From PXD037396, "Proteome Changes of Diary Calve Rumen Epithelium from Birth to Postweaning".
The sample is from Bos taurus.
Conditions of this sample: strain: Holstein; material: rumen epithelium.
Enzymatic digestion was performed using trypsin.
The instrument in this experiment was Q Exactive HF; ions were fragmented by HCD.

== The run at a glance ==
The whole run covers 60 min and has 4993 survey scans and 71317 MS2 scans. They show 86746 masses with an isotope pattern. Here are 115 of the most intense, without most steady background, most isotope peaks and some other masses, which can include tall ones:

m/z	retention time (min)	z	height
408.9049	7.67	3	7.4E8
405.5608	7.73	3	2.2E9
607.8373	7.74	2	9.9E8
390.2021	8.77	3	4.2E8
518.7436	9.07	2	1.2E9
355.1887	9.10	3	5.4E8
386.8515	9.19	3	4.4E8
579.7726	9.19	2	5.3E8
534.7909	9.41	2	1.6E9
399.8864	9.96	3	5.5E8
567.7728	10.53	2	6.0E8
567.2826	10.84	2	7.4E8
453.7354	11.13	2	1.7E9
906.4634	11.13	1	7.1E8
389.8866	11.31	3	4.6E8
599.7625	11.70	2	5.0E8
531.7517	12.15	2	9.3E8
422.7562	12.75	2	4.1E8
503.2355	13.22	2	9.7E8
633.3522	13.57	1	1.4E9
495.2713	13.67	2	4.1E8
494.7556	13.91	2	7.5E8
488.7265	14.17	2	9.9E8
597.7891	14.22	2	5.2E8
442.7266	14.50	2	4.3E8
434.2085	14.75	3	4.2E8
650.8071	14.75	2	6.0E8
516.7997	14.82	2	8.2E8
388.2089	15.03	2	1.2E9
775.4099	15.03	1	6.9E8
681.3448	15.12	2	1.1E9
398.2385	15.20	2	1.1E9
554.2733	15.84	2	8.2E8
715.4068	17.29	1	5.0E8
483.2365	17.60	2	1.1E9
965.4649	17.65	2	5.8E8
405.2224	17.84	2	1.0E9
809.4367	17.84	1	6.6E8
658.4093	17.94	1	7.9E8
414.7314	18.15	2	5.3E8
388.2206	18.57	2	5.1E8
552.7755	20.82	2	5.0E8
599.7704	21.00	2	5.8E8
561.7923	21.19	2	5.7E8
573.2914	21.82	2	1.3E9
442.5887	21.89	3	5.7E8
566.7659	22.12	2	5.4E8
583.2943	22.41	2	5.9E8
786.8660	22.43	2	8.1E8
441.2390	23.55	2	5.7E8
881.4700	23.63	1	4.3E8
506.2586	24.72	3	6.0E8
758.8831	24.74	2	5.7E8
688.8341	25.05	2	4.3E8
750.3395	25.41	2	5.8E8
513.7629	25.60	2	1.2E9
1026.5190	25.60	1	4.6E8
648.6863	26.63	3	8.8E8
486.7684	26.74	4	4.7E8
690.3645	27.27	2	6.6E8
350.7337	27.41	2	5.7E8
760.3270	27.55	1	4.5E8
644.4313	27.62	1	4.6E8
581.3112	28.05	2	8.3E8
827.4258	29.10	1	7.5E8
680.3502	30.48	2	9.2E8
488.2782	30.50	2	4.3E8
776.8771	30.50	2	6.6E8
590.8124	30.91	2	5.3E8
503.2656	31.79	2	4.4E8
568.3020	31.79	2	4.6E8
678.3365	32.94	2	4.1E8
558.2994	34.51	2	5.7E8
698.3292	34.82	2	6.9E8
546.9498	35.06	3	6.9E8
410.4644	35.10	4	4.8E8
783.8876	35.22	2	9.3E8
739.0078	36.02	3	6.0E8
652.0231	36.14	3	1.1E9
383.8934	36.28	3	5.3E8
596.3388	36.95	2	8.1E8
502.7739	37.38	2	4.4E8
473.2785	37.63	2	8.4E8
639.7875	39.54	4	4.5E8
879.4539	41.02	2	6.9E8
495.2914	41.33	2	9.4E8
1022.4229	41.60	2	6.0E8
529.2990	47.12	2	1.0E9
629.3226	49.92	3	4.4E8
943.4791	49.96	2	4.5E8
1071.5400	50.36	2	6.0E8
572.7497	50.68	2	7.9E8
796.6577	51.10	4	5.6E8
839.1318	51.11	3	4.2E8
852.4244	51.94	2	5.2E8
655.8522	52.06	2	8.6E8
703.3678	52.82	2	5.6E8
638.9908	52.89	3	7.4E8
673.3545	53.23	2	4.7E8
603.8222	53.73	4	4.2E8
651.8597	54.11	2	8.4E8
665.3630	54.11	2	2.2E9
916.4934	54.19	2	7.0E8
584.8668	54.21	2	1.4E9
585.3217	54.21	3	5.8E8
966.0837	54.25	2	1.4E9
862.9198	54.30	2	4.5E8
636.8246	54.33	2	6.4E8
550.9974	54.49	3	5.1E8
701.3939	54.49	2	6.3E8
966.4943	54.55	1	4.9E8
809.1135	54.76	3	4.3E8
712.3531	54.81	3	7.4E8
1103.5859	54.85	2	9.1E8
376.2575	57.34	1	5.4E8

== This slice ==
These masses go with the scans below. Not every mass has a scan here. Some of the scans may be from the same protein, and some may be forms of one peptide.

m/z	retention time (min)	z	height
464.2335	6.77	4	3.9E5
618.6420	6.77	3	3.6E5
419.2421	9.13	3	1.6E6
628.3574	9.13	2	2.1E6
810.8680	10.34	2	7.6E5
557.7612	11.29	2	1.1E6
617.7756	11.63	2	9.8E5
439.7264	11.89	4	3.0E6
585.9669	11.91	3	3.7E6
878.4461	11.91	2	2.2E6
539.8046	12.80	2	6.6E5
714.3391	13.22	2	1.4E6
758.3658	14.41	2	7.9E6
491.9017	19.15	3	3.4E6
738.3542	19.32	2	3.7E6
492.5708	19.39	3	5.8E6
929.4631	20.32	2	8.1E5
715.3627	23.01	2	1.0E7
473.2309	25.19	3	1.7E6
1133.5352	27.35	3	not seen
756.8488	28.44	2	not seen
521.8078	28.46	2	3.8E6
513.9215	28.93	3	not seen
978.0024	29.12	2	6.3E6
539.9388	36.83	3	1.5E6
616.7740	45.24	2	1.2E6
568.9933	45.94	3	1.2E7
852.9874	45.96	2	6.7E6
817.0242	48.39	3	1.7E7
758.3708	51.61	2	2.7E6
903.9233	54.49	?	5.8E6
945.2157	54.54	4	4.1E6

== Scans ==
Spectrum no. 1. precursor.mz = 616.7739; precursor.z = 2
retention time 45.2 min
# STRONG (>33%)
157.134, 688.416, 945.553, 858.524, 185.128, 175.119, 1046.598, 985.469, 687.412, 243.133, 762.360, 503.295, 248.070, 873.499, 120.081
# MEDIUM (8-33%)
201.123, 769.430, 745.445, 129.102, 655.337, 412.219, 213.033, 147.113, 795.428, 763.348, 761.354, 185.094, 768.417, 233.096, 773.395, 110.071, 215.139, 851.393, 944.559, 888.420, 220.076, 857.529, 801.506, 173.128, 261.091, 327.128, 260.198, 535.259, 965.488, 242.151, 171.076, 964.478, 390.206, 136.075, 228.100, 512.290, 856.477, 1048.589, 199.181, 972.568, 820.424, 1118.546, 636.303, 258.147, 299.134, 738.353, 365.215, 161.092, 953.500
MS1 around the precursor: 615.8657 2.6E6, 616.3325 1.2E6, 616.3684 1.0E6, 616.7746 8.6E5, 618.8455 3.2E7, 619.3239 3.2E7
Putative peptide: SC[+57.0215]PDNFFAFK - good
Protein: FAM3 metabolism regulating signaling molecule D (FAM3D, A0AAA9T3Q8)
Assignments: y8 at 985.469 | b2 at 248.070 | imm F at 120.081 | y1-H2O at 129.102 | y1 at 147.113 | y6 at 773.395 | y7 at 888.420 | a2 at 220.076 | y4 at 512.290 | y3 at 365.215
Likely interfering peptide: DLKPSNLLLNTTC[+57.0215]DLK, charge 3, m/z 615.66; its peaks: y2 at 260.198 | y5 at 636.303 | b6 at 655.337 | b7 at 768.417 | y7 at 851.393 | y8 at 964.478

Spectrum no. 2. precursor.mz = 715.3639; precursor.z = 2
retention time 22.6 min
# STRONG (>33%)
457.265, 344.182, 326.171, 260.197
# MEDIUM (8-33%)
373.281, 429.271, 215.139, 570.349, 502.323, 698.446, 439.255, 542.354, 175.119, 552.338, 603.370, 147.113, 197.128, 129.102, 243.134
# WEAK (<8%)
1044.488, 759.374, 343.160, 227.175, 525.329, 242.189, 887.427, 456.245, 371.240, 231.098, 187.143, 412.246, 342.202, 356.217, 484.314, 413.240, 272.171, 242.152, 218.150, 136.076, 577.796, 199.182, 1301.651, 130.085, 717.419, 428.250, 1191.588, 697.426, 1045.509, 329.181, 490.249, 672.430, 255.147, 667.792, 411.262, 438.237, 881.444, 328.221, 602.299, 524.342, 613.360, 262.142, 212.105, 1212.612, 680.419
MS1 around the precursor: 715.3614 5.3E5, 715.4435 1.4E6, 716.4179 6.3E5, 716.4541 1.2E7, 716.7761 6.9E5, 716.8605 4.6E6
Putative peptide: KGSIYSLNEGYAK - good
Protein: Fructose-1,6-bisphosphatase 1 (FBP1, Q3SZB7)
Assignments: y1 at 147.113 | y1-H2O at 129.102 | y9 at 1044.488 | y2 at 218.150 | imm Y at 136.076 | y12 at 1301.651 | y1-NH3 at 130.085 | b3-H2O at 255.147 | y4 at 438.237 | y8 at 881.444 | b11 at 1212.612

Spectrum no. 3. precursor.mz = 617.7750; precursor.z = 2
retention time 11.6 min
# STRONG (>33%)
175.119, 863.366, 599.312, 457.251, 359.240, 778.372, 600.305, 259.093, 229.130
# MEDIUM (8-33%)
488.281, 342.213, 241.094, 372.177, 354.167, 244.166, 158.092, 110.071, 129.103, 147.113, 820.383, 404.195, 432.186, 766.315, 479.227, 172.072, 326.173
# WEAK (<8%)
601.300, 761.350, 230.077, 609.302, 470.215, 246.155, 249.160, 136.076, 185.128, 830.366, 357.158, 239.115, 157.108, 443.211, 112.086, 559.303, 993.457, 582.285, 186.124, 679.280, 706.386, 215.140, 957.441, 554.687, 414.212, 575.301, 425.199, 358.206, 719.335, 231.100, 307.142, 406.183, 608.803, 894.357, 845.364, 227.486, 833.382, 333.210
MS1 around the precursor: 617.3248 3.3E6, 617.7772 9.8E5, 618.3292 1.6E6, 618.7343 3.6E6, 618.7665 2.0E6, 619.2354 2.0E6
Putative peptide: GNSLPSSGEAC[+57.0215]R - firm
Protein: N-alpha-acetyltransferase 10 (NAA10, Q2KI14)
Assignments: y1 at 175.119 | y8 at 863.366 | b3-H2O at 241.094 | y1-NH3 at 158.092 | y8++ at 432.186 | y7 at 766.315 | b2 at 172.072 | y1-H2O at 157.108 | imm R-NH3 at 112.086 | y6 at 679.280 | y3 at 406.183 | y8-H2O at 845.364

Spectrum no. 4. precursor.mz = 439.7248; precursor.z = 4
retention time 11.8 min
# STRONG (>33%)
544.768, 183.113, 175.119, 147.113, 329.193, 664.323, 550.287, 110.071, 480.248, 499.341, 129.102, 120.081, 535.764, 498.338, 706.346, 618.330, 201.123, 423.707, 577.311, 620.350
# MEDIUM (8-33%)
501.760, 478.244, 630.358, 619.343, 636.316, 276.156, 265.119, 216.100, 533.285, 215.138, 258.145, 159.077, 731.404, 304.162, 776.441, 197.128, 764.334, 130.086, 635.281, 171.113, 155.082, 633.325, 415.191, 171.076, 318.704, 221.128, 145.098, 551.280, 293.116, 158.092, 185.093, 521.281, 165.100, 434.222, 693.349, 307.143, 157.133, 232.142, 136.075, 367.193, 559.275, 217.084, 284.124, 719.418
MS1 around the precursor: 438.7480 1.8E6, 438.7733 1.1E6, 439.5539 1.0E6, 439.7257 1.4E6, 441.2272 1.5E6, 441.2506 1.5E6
Putative peptide: ISKDDPSEKDALQPGR - good
Protein: Fructose-1,6-bisphosphatase 1 (FBP1, Q3SZB7)
Assignments: b2-H2O at 183.113 | y1 at 175.119 | y3 at 329.193 | b2 at 201.123 | y1-NH3 at 158.092 | y3++ at 165.100 | y2 at 232.142 | b5 at 559.275

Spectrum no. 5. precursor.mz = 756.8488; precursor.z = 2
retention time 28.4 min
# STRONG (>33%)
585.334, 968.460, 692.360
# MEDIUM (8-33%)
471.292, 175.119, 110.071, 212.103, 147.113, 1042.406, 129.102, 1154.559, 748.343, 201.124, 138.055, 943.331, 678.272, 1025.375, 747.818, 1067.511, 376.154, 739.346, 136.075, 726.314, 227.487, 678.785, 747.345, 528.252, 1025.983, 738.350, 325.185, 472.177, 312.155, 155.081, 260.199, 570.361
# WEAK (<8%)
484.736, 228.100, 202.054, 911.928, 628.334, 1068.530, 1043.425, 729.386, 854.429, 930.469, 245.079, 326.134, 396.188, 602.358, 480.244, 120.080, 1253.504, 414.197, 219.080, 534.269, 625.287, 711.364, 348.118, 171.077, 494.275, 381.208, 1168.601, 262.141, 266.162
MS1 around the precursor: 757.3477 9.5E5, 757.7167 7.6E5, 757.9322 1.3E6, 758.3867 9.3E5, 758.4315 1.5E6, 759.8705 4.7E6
Putative peptide: C[+57.0215]PSTHNMDVPNIK - firm
Protein: Eukaryotic translation initiation factor 5A-1 (EIF5A, Q6EWQ7)
Assignments: y4 at 471.292 | imm H at 110.071 | y1 at 147.113 | b9 at 1042.406 | y1-H2O at 129.102 | parent-NH3++ at 748.343 | b8 at 943.331 | b9-NH3 at 1025.375 | int. PNI at 325.185 | b8++ at 472.177 | int. DVP at 312.155 | y2 at 260.199 | y5 at 570.361 | y8 at 930.469 | b11 at 1253.504 | y9++ at 534.269

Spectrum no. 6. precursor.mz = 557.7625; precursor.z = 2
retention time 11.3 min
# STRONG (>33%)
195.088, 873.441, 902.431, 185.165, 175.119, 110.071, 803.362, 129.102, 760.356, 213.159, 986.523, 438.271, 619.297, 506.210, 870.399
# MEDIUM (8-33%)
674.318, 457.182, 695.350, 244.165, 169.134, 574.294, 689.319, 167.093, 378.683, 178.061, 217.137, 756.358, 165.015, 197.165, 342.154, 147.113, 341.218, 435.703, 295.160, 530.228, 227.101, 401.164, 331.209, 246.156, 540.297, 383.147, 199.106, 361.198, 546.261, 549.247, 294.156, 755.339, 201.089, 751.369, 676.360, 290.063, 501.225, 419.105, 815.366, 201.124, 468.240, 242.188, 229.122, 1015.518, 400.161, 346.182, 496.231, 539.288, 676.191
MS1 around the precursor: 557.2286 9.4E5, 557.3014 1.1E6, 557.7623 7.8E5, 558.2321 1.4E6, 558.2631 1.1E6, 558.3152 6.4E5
Putative peptide: LMNHLC[+57.0215]GNR - firm
Protein: Extracellular matrix protein 1 (ECM1, A0ABI0P3X9)
Assignments: y1 at 175.119 | imm H at 110.071 | y5 at 619.297 | y4 at 506.210 | y7 at 870.399 | y6++ at 378.683 | a2 at 217.137 | y6 at 756.358 | y7++ at 435.703 | int. MNH at 383.147 | parent-NH3++ at 549.247 | y8++ at 501.225 | a4 at 468.240 | y3 at 346.182 | b4 at 496.231

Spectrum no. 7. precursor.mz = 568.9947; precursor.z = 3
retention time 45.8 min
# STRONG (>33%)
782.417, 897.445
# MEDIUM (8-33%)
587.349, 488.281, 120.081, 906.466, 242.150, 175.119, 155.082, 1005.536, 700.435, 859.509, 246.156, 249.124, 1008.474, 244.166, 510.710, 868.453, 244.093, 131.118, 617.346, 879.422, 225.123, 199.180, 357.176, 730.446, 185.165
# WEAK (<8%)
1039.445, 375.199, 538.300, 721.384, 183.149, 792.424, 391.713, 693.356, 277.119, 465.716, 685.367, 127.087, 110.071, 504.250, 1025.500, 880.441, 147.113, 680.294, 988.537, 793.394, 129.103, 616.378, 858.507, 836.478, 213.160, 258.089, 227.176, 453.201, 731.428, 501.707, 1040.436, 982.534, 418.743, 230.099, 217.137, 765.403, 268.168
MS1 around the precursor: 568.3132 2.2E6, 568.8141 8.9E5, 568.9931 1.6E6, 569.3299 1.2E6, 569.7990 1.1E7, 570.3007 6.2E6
Putative peptide: LLAEHEVNVLVLEAR - firm
Protein: Amine oxidase [flavin-containing] A (MAOA, P21398)
Assignments: y5 at 587.349 | y4 at 488.281 | b8 at 906.466 | y1 at 175.119 | b9 at 1005.536 | y6 at 700.435 | y2 at 246.156 | a2 at 199.180 | y3 at 375.199 | b7 at 792.424 | b6 at 693.356 | imm H at 110.071 | b2 at 227.176

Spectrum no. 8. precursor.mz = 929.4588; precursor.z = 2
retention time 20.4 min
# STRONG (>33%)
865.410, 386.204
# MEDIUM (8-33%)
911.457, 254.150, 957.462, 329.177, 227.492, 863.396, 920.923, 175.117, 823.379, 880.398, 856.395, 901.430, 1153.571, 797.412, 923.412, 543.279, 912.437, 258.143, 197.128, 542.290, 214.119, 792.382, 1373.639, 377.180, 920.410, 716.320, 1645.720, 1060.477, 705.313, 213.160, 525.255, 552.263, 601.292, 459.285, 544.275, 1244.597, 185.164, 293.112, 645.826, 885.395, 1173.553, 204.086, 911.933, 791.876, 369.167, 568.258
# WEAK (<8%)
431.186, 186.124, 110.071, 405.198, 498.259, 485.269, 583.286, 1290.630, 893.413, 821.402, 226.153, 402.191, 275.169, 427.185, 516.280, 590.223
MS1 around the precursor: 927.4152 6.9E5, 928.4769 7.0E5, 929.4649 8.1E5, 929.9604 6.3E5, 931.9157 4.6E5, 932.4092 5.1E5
Putative peptide: no confident match

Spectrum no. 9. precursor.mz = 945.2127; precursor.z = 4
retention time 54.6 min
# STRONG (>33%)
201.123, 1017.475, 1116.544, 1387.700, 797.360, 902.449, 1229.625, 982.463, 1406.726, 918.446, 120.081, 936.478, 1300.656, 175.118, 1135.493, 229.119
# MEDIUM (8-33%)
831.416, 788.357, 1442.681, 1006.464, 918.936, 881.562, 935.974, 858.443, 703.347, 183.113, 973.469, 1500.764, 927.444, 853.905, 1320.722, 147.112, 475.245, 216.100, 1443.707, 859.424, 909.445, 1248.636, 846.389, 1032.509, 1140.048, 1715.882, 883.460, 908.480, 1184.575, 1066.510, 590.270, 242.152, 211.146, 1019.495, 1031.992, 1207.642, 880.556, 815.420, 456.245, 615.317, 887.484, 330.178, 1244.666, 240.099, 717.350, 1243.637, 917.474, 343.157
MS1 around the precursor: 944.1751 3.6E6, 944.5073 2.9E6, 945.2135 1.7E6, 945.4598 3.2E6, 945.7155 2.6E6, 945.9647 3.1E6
Putative peptide: EVAETSMHHLLETDIEQVSQLSALVDAQLDYHR - firm
Protein: Endophilin-A2 (SH3GL1, Q2KJA1)
Assignments: a2 at 201.123 | y8 at 1017.475 | y9 at 1116.544 | y12 at 1387.700 | b14++ at 797.360 | y7 at 902.449 | y10 at 1229.625 | b17++ at 982.463 | y11 at 1300.656 | y1 at 175.118 | b2 at 229.119 | y6 at 831.416 | b14-H2O++ at 788.357 | y15++ at 858.443 | y5 at 703.347 | b17-H2O++ at 973.469 | y13 at 1500.764 | b15++ at 853.905 | y3 at 475.245 | int. SQ at 216.100 | y15 at 1715.882 | b19-H2O++ at 1066.510 | y4 at 590.270 | int. QL at 242.152 | b18++ at 1031.992 | y10++ at 615.317 | b19+++ at 717.350

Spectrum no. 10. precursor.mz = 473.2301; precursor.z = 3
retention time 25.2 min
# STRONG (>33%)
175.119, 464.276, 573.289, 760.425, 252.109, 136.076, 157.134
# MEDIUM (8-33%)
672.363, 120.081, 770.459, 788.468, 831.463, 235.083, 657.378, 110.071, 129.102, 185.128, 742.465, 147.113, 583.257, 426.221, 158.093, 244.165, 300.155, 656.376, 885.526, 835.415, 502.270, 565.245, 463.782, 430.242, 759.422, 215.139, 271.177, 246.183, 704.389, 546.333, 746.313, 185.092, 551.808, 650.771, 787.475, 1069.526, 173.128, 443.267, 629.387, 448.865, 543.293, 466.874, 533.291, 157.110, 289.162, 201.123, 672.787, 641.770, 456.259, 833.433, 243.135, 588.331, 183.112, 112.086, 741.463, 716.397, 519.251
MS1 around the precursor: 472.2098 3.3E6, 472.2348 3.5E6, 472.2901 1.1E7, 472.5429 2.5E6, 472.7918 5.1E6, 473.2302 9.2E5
Putative peptide: NHPSFYVFNHR - firm
Protein: Membrane magnesium transporter (A0A3Q1MLU6)
Assignments: y1 at 175.119 | y4 at 573.289 | b2 at 252.109 | imm Y at 136.076 | y5 at 672.363 | imm F at 120.081 | b2-NH3 at 235.083 | imm H at 110.071 | b5 at 583.257 | y3 at 426.221 | y1-NH3 at 158.093 | y6 at 835.415 | b5-H2O at 565.245 | b6 at 746.313 | y8 at 1069.526 | y1-H2O at 157.110 | imm R-NH3 at 112.086

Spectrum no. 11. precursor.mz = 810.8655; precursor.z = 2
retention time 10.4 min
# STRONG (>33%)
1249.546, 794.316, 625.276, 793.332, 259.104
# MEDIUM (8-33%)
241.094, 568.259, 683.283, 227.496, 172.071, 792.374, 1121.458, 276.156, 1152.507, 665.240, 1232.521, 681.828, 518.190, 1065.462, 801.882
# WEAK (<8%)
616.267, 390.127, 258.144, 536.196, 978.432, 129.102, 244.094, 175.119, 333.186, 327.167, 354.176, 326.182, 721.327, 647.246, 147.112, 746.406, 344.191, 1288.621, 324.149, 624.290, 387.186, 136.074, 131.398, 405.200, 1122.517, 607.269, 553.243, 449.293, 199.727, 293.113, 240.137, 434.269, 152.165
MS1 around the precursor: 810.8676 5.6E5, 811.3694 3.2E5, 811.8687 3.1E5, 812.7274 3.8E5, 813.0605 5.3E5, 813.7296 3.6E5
Against scan 3, the neutral mass is about 386.18 Da heavier. The peaks in common include that scan's b2. Moved by the same mass, divided by the ion's charge: scan 3's y3 to 792.374 (y6 here), y6 to 1065.462 (y9 here), y7 to 1152.507 (y10 here), y8 to 1249.546 (y11 here), y8++ to 625.276 (y11++ here).
Putative peptide: GNSLPSSGEAC[+57.0215]REEK - firm
Protein: N-alpha-acetyltransferase 10 (NAA10, Q2KI14)
Assignments: y11 at 1249.546 | y11++ at 625.276 | b3 at 259.104 | b3-H2O at 241.094 | b2 at 172.071 | y6 at 792.374 | y2 at 276.156 | y10 at 1152.507 | y11-NH3 at 1232.521 | y12++ at 681.828 | y9 at 1065.462 | y11-H2O++ at 616.267 | y2-H2O at 258.144 | y8 at 978.432 | y1-H2O at 129.102 | b4-H2O at 354.176 | y5 at 721.327 | y1 at 147.112 | y3-H2O at 387.186 | y3 at 405.200

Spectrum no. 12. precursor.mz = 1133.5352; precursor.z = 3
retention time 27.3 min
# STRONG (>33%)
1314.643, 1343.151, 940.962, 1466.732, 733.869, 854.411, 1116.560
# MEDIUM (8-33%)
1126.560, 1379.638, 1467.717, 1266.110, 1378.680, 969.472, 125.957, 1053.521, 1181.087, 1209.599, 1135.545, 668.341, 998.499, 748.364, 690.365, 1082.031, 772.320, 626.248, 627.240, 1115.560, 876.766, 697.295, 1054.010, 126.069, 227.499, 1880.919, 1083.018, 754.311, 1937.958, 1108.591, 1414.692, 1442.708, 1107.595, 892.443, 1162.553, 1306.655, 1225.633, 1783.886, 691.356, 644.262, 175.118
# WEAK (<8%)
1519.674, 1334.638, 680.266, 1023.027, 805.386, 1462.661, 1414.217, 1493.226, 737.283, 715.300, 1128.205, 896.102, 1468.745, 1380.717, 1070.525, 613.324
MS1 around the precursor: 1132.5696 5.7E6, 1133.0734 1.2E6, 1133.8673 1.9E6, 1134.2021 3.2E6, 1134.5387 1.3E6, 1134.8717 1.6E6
Putative peptide: unknown

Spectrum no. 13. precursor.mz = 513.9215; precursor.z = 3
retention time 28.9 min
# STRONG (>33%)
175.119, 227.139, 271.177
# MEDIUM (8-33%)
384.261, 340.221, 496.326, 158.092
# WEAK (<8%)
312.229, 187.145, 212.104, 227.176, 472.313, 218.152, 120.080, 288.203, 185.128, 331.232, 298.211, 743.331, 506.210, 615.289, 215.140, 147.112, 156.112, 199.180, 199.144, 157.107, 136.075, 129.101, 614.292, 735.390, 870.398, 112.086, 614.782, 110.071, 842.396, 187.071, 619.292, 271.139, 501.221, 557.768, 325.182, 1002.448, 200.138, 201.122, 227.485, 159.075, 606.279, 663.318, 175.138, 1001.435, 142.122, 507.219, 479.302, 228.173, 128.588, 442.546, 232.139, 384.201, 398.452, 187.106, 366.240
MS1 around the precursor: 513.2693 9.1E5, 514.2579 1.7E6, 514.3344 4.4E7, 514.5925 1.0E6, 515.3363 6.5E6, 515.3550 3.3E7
Compared with scan 6, the neutral mass is about 425.23 Da heavier. Shared peaks include scan 6's y1, y4, y5, y7 and y8++.
Putative peptide: ITPNLMNHLC[+57.0215]GNR - firm
Protein: Extracellular matrix protein 1 (ECM1, A0ABI0P3X9)
Assignments: y1 at 175.119 | y1-NH3 at 158.092 | a2 at 187.145 | y4 at 506.210 | y10++ M+1 at 615.289 | b2 at 215.140 | y1-H2O at 157.107 | y7 at 870.398 | imm R-NH3 at 112.086 | y10++ at 614.782 | imm H at 110.071 | y5 at 619.292 | y8++ at 501.221 | y9++ at 557.768 | y10-NH3++ at 606.279 | y11++ at 663.318 | y8 at 1001.435 | y11+++ at 442.546

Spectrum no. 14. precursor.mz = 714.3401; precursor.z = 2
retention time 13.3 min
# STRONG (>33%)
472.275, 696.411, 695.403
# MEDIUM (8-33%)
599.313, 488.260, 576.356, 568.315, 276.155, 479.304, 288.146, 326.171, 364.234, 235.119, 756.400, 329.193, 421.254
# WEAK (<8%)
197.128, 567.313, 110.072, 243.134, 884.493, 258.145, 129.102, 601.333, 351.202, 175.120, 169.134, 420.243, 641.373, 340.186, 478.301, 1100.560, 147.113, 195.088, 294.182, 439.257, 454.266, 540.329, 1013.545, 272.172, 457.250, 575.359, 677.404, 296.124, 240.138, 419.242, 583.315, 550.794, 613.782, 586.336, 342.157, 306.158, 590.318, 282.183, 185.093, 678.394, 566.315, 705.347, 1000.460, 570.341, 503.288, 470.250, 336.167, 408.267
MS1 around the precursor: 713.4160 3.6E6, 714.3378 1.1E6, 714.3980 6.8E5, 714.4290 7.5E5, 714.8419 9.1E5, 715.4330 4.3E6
Putative peptide: DDPSEKDALQPGR - firm
Protein: Fructose-1,6-bisphosphatase 1 (FBP1, Q3SZB7)
Assignments: y11++ at 599.313 | y7 at 756.400 | y3 at 329.193 | y8 at 884.493 | y1 at 175.120 | y6 at 641.373 | y10 at 1100.560 | y9 at 1013.545 | y4 at 457.250 | y10++ at 550.794 | y11-H2O++ at 590.318 | parent-H2O++ at 705.347 | y5 at 570.341

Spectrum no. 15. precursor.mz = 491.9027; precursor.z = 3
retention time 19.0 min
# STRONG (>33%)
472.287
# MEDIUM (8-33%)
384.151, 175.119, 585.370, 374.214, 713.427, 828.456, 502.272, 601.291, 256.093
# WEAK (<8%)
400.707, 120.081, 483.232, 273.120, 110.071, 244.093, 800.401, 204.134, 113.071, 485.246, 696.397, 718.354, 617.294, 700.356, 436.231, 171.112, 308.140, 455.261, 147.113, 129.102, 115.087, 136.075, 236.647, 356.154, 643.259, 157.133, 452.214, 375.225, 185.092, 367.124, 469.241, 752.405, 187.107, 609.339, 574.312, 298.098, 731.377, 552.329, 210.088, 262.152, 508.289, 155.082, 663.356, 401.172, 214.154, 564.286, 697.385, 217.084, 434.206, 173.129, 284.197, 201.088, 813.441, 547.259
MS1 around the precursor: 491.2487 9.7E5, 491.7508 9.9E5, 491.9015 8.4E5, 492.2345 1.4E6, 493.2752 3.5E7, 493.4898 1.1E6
Putative peptide: TPHC[+57.0215]FLTDQGAAR - firm
Protein: Isoaspartyl peptidase/L-asparaginase (ASRGL1, Q32LE5)
Assignments: y1 at 175.119 | y4 at 374.214 | y5 at 502.272 | imm F at 120.081 | imm H at 110.071 | y5-NH3 at 485.246 | y7 at 718.354 | y6 at 617.294 | a2 at 171.112 | b5 at 643.259

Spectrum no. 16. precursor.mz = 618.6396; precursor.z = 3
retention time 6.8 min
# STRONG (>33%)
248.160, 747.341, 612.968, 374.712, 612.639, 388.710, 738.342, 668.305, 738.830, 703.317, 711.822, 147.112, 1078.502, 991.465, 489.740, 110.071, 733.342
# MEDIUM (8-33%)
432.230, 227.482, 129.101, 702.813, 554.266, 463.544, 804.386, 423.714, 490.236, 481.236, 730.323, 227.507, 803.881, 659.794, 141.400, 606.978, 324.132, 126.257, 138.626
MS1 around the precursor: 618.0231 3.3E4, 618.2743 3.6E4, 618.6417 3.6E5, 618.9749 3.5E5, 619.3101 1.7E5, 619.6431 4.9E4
Putative peptide: KRPEQHSDENNSAITK - firm
Protein: CCAAT/enhancer-binding protein zeta (CEBPZ, F1MHM7)
Assignments: y2 at 248.160 | b13++ at 747.341 | parent-NH3+++ at 612.968 | parent-H2O+++ at 612.639 | b6++ at 388.710 | b13-H2O++ at 738.342 | b11++ at 668.305 | b13-NH3++ at 738.830 | b12-NH3++ at 703.317 | b12++ at 711.822 | y1 at 147.112 | y10 at 1078.502 | y9 at 991.465 | b8++ at 489.740 | imm H at 110.071 | b7++ at 432.230 | y1-H2O at 129.101 | b12-H2O++ at 702.813 | b9++ at 554.266 | b14++ M+1 at 804.386 | b7-NH3++ at 423.714 | b14++ at 803.881 | b11-NH3++ at 659.794

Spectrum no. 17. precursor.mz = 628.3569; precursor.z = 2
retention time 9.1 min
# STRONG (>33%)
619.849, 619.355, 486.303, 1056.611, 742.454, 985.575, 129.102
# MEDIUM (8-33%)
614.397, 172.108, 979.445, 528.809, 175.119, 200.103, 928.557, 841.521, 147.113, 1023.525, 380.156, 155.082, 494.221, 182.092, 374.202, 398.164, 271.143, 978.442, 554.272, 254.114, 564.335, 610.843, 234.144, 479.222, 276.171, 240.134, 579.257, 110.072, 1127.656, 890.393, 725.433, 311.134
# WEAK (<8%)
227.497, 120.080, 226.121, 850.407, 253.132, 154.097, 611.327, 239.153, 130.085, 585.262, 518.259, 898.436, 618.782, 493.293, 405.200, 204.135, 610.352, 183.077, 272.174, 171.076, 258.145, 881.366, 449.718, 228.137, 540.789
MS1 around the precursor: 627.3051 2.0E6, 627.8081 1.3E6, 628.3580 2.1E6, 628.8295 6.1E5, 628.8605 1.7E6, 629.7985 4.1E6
Putative peptide: QAAGSVQKPLTR - firm
Protein: Nucleolar and coiled-body phosphoprotein 1 (NOLC1, A0A3Q1MIW9)
Assignments: parent-NH3++ at 619.849 | parent-H2O++ at 619.355 | y4 at 486.303 | y10 at 1056.611 | y6 at 742.454 | y9 at 985.575 | y5 at 614.397 | a2 at 172.108 | y10++ at 528.809 | y1 at 175.119 | b2 at 200.103 | y8 at 928.557 | y7 at 841.521 | b2-H2O at 182.092 | b5-NH3 at 398.164 | b3 at 271.143 | b3-NH3 at 254.114 | y11++ at 564.335 | y2 at 276.171 | y11 at 1127.656 | y6-NH3 at 725.433 | b4-NH3 at 311.134 | b3-H2O at 253.132 | y9++ at 493.293 | b2-NH3 at 183.077

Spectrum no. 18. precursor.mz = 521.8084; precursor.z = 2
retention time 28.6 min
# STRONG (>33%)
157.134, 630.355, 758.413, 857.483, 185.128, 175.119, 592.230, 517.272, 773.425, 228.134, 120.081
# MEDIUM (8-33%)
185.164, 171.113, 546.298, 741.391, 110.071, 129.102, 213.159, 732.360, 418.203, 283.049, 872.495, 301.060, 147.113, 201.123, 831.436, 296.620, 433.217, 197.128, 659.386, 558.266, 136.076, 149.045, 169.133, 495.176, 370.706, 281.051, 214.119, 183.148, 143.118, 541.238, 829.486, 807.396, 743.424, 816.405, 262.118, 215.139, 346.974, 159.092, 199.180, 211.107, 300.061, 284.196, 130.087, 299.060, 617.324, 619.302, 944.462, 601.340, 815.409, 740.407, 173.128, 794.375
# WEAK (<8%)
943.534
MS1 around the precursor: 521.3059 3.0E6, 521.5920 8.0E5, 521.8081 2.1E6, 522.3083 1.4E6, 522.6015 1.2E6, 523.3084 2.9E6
Putative peptide: VAVNILNSGR - good
Protein: Complex I assembly factor ACAD9, mitochondrial (ACAD9, A0A3Q1MP25)
Assignments: y1 at 175.119 | y7 at 773.425 | b2 at 171.113 | y5 at 546.298 | y8 at 872.495 | y4 at 433.217 | y6 at 659.386 | a2 at 143.118 | y9 at 943.534
Likely interfering peptide: AIVQLVNER, charge 2, m/z 521.31; its peaks: b2 at 185.128 | b3 at 284.196 | y3 at 418.203 | y4 at 517.272 | y5 at 630.355 | y6 at 758.413 | y7 at 857.483

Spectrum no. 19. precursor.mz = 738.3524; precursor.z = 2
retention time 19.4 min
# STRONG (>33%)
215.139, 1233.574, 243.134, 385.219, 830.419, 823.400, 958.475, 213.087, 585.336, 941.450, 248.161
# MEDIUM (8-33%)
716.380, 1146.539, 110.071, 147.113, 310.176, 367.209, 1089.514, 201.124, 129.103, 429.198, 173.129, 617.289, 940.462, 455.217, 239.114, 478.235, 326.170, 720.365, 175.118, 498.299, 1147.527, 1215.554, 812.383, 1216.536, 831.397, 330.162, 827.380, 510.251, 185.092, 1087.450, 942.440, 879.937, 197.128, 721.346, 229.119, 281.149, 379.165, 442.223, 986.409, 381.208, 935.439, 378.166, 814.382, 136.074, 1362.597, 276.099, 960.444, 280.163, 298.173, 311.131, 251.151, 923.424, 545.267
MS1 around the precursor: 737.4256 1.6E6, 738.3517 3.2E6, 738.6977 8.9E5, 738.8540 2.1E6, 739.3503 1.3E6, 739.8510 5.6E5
Putative peptide: LESGMQNMSIHTK - firm
Protein: Keratin, type II cytoskeletal 8 (KRT8, P05786) (or a close relative)
Assignments: a2 at 215.139 | y11 at 1233.574 | b2 at 243.134 | y3 at 385.219 | y7 at 830.419 | y8 at 958.475 | y5 at 585.336 | y8-NH3 at 941.450 | y2 at 248.161 | y6 at 716.380 | y10 at 1146.539 | imm H at 110.071 | y1 at 147.113 | y3-H2O at 367.209 | y9 at 1089.514 | int. SI at 201.124 | y1-H2O at 129.103 | int. SI-CO at 173.129 | y11++ at 617.289 | y8-H2O at 940.462 | int. HT at 239.114 | y4 at 498.299 | y11-H2O at 1215.554 | y11-NH3 at 1216.536 | b3 at 330.162 | y12 at 1362.597 | int. SGM at 276.099 | int. IH at 251.151 | y9++ at 545.267

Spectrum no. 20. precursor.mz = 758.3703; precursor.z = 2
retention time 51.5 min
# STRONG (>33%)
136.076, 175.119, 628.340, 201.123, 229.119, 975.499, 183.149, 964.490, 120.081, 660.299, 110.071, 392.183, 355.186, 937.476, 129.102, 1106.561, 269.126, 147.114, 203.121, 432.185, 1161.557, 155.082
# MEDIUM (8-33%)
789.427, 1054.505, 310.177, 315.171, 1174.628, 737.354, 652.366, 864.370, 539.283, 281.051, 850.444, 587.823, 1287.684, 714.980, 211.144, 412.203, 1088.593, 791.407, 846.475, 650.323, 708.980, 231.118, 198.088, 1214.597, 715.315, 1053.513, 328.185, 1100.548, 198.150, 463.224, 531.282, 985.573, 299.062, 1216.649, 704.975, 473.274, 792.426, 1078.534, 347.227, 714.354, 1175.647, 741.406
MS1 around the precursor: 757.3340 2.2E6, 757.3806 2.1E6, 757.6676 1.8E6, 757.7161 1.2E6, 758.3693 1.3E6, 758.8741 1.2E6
Putative peptide: PGFNYSLSPGSFSR - firm
Protein: Keratin, type II cytoskeletal 8 (KRT8, P05786) (or a close relative)
Assignments: imm Y at 136.076 | y1 at 175.119 | imm F at 120.081 | y9 at 937.476 | b2 at 155.082 | y7 at 737.354 | y8 at 850.444 | y6 at 650.323 | y11 at 1214.597 | y10 at 1100.548

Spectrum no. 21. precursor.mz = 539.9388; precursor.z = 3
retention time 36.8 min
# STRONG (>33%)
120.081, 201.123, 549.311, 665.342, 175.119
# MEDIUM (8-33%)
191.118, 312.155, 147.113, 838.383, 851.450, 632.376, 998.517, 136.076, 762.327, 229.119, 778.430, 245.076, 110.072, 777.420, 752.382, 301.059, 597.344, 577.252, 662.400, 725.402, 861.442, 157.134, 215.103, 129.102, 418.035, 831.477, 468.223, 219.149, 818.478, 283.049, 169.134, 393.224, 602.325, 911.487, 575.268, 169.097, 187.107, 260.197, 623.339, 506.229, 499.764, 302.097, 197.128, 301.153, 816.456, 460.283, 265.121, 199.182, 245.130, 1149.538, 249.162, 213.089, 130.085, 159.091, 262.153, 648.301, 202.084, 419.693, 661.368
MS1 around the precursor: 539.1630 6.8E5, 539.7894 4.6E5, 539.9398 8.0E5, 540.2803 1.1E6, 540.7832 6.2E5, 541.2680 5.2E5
Putative peptide: VDEYLSWQHTALR - firm
Protein: Glutathione S-transferase theta 2 (GSTT2, A0ABI0P3R2)
Assignments: y1 at 175.119 | y8 at 998.517 | imm Y at 136.076 | imm H at 110.072 | y5 at 597.344 | y6 at 725.402 | b2 at 215.103 | y7 at 911.487 | a2 at 187.107 | y8++ at 499.764 | y4 at 460.283 | imm W at 159.091

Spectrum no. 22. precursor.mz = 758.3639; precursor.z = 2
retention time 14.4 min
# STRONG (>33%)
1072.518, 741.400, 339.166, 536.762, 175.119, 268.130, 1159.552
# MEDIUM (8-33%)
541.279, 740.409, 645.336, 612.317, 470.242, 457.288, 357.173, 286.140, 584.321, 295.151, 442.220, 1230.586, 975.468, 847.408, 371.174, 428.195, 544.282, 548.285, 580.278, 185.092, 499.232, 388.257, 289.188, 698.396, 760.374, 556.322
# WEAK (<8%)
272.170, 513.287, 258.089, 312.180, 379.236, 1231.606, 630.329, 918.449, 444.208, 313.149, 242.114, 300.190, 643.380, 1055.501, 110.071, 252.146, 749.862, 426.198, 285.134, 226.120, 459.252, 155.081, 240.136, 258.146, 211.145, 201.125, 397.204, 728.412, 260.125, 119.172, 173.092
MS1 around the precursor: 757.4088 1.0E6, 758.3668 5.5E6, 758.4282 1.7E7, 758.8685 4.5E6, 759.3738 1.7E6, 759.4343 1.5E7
Putative peptide: [+42.0106]-AATASPGASGMDGKPR - firm
Protein: Mitochondrial 2-oxoglutarate/malate carrier protein (SLC25A11, P22292)
Assignments: y11 at 1072.518 | b4-H2O at 339.166 | y11++ at 536.762 | y1 at 175.119 | b3-H2O at 268.130 | y12 at 1159.552 | y4 at 457.288 | b4 at 357.173 | b3 at 286.140 | y13 at 1230.586 | y10 at 975.468 | y8 at 847.408 | y12++ at 580.278 | b2 at 185.092 | y7 at 760.374 | y2 at 272.170 | y9 at 918.449 | b5 at 444.208 | int. ASPG at 313.149 | int. SPG at 242.114 | y11-NH3 at 1055.501 | b5-H2O at 426.198 | int. PGA at 226.120 | int. PG at 155.081 | a3 at 258.146 | int. TAS at 260.125 | int. AT at 173.092

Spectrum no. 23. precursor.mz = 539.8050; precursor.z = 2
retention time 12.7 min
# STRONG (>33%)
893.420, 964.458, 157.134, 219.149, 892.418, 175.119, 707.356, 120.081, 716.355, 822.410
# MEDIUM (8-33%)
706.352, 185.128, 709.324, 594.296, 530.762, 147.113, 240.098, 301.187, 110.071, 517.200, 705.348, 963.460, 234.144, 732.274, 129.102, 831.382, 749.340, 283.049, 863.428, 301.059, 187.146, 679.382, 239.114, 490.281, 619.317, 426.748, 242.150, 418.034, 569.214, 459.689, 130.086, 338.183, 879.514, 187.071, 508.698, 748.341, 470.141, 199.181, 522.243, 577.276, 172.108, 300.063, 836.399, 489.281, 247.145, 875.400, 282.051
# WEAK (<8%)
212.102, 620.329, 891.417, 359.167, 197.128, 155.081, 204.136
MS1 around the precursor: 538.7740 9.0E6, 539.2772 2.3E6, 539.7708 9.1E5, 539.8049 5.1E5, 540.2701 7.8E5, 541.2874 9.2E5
Putative peptide: QASLLQHPGK - good
Protein: Nucleolar and coiled-body phosphoprotein 1 (NOLC1, A0A3Q1MIW9)
Assignments: y1 at 147.113 | y3 at 301.187 | imm H at 110.071 | y1-H2O at 129.102 | y6 at 679.382 | y1-NH3 at 130.086 | y8 at 879.514 | a2 at 172.108 | y2 at 204.136

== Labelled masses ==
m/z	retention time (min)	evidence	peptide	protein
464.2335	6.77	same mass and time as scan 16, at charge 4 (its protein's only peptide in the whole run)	KRPEQHSDENNSAITK	CEBPZ (rests on one peptide)
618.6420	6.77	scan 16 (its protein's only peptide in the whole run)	KRPEQHSDENNSAITK	CEBPZ (rests on one peptide)
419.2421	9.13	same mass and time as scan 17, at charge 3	QAAGSVQKPLTR	NOLC1
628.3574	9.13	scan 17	QAAGSVQKPLTR	NOLC1
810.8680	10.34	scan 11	GNSLPSSGEAC[+57.0215]REEK	NAA10
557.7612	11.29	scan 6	LMNHLC[+57.0215]GNR	ECM1
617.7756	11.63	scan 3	GNSLPSSGEAC[+57.0215]R	NAA10
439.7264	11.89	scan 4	ISKDDPSEKDALQPGR	FBP1
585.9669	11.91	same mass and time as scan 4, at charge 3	ISKDDPSEKDALQPGR	FBP1
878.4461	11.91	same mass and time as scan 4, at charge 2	ISKDDPSEKDALQPGR	FBP1
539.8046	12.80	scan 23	QASLLQHPGK	NOLC1
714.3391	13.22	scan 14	DDPSEKDALQPGR	FBP1
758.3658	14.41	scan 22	[+42.0106]-AATASPGASGMDGKPR	SLC25A11
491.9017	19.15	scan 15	TPHC[+57.0215]FLTDQGAAR	ASRGL1
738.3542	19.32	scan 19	LESGMQNMSIHTK	KRT8 (or a close relative)
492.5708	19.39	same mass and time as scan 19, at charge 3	LESGMQNMSIHTK	KRT8 (or a close relative)
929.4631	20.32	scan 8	unlabelled	-
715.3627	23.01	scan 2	KGSIYSLNEGYAK	FBP1
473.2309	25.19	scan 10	NHPSFYVFNHR	Membrane magnesium transporter (A0A3Q1MLU6)
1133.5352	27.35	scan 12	unlabelled	-
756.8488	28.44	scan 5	C[+57.0215]PSTHNMDVPNIK	EIF5A
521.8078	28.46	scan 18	VAVNILNSGR	ACAD9
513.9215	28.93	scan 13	ITPNLMNHLC[+57.0215]GNR	ECM1
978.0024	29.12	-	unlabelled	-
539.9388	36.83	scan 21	VDEYLSWQHTALR	GSTT2
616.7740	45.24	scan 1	SC[+57.0215]PDNFFAFK	FAM3D
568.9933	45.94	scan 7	LLAEHEVNVLVLEAR	MAOA
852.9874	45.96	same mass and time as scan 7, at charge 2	LLAEHEVNVLVLEAR	MAOA
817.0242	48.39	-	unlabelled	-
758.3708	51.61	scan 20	PGFNYSLSPGSFSR	KRT8 (or a close relative)
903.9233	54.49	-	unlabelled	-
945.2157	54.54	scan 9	EVAETSMHHLLETDIEQVSQLSALVDAQLDYHR	SH3GL1

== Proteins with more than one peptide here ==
- Scans 2, 4 and 14: 3 peptides of Fructose-1,6-bisphosphatase 1 (FBP1, Q3SZB7). These scans cover residues 143-158 and 206-218 of its 338 residues.
- Scans 3 and 11: 2 peptides of N-alpha-acetyltransferase 10 (NAA10, Q2KI14). These scans cover residues 184-198 of its 235 residues.
- Scans 6 and 13: 2 peptides of Extracellular matrix protein 1 (ECM1, A0ABI0P3X9). These scans cover residues 451-463 of its 574 residues.
- Scans 17 and 23: 2 peptides of Nucleolar and coiled-body phosphoprotein 1 (NOLC1, A0A3Q1MIW9). These scans cover residues 170-179 and 473-484 of its 763 residues.
- Scans 19 and 20: 2 peptides of Keratin, type II cytoskeletal 8 (KRT8, P05786). These scans cover residues 409-421 and 437-450 of its 478 residues.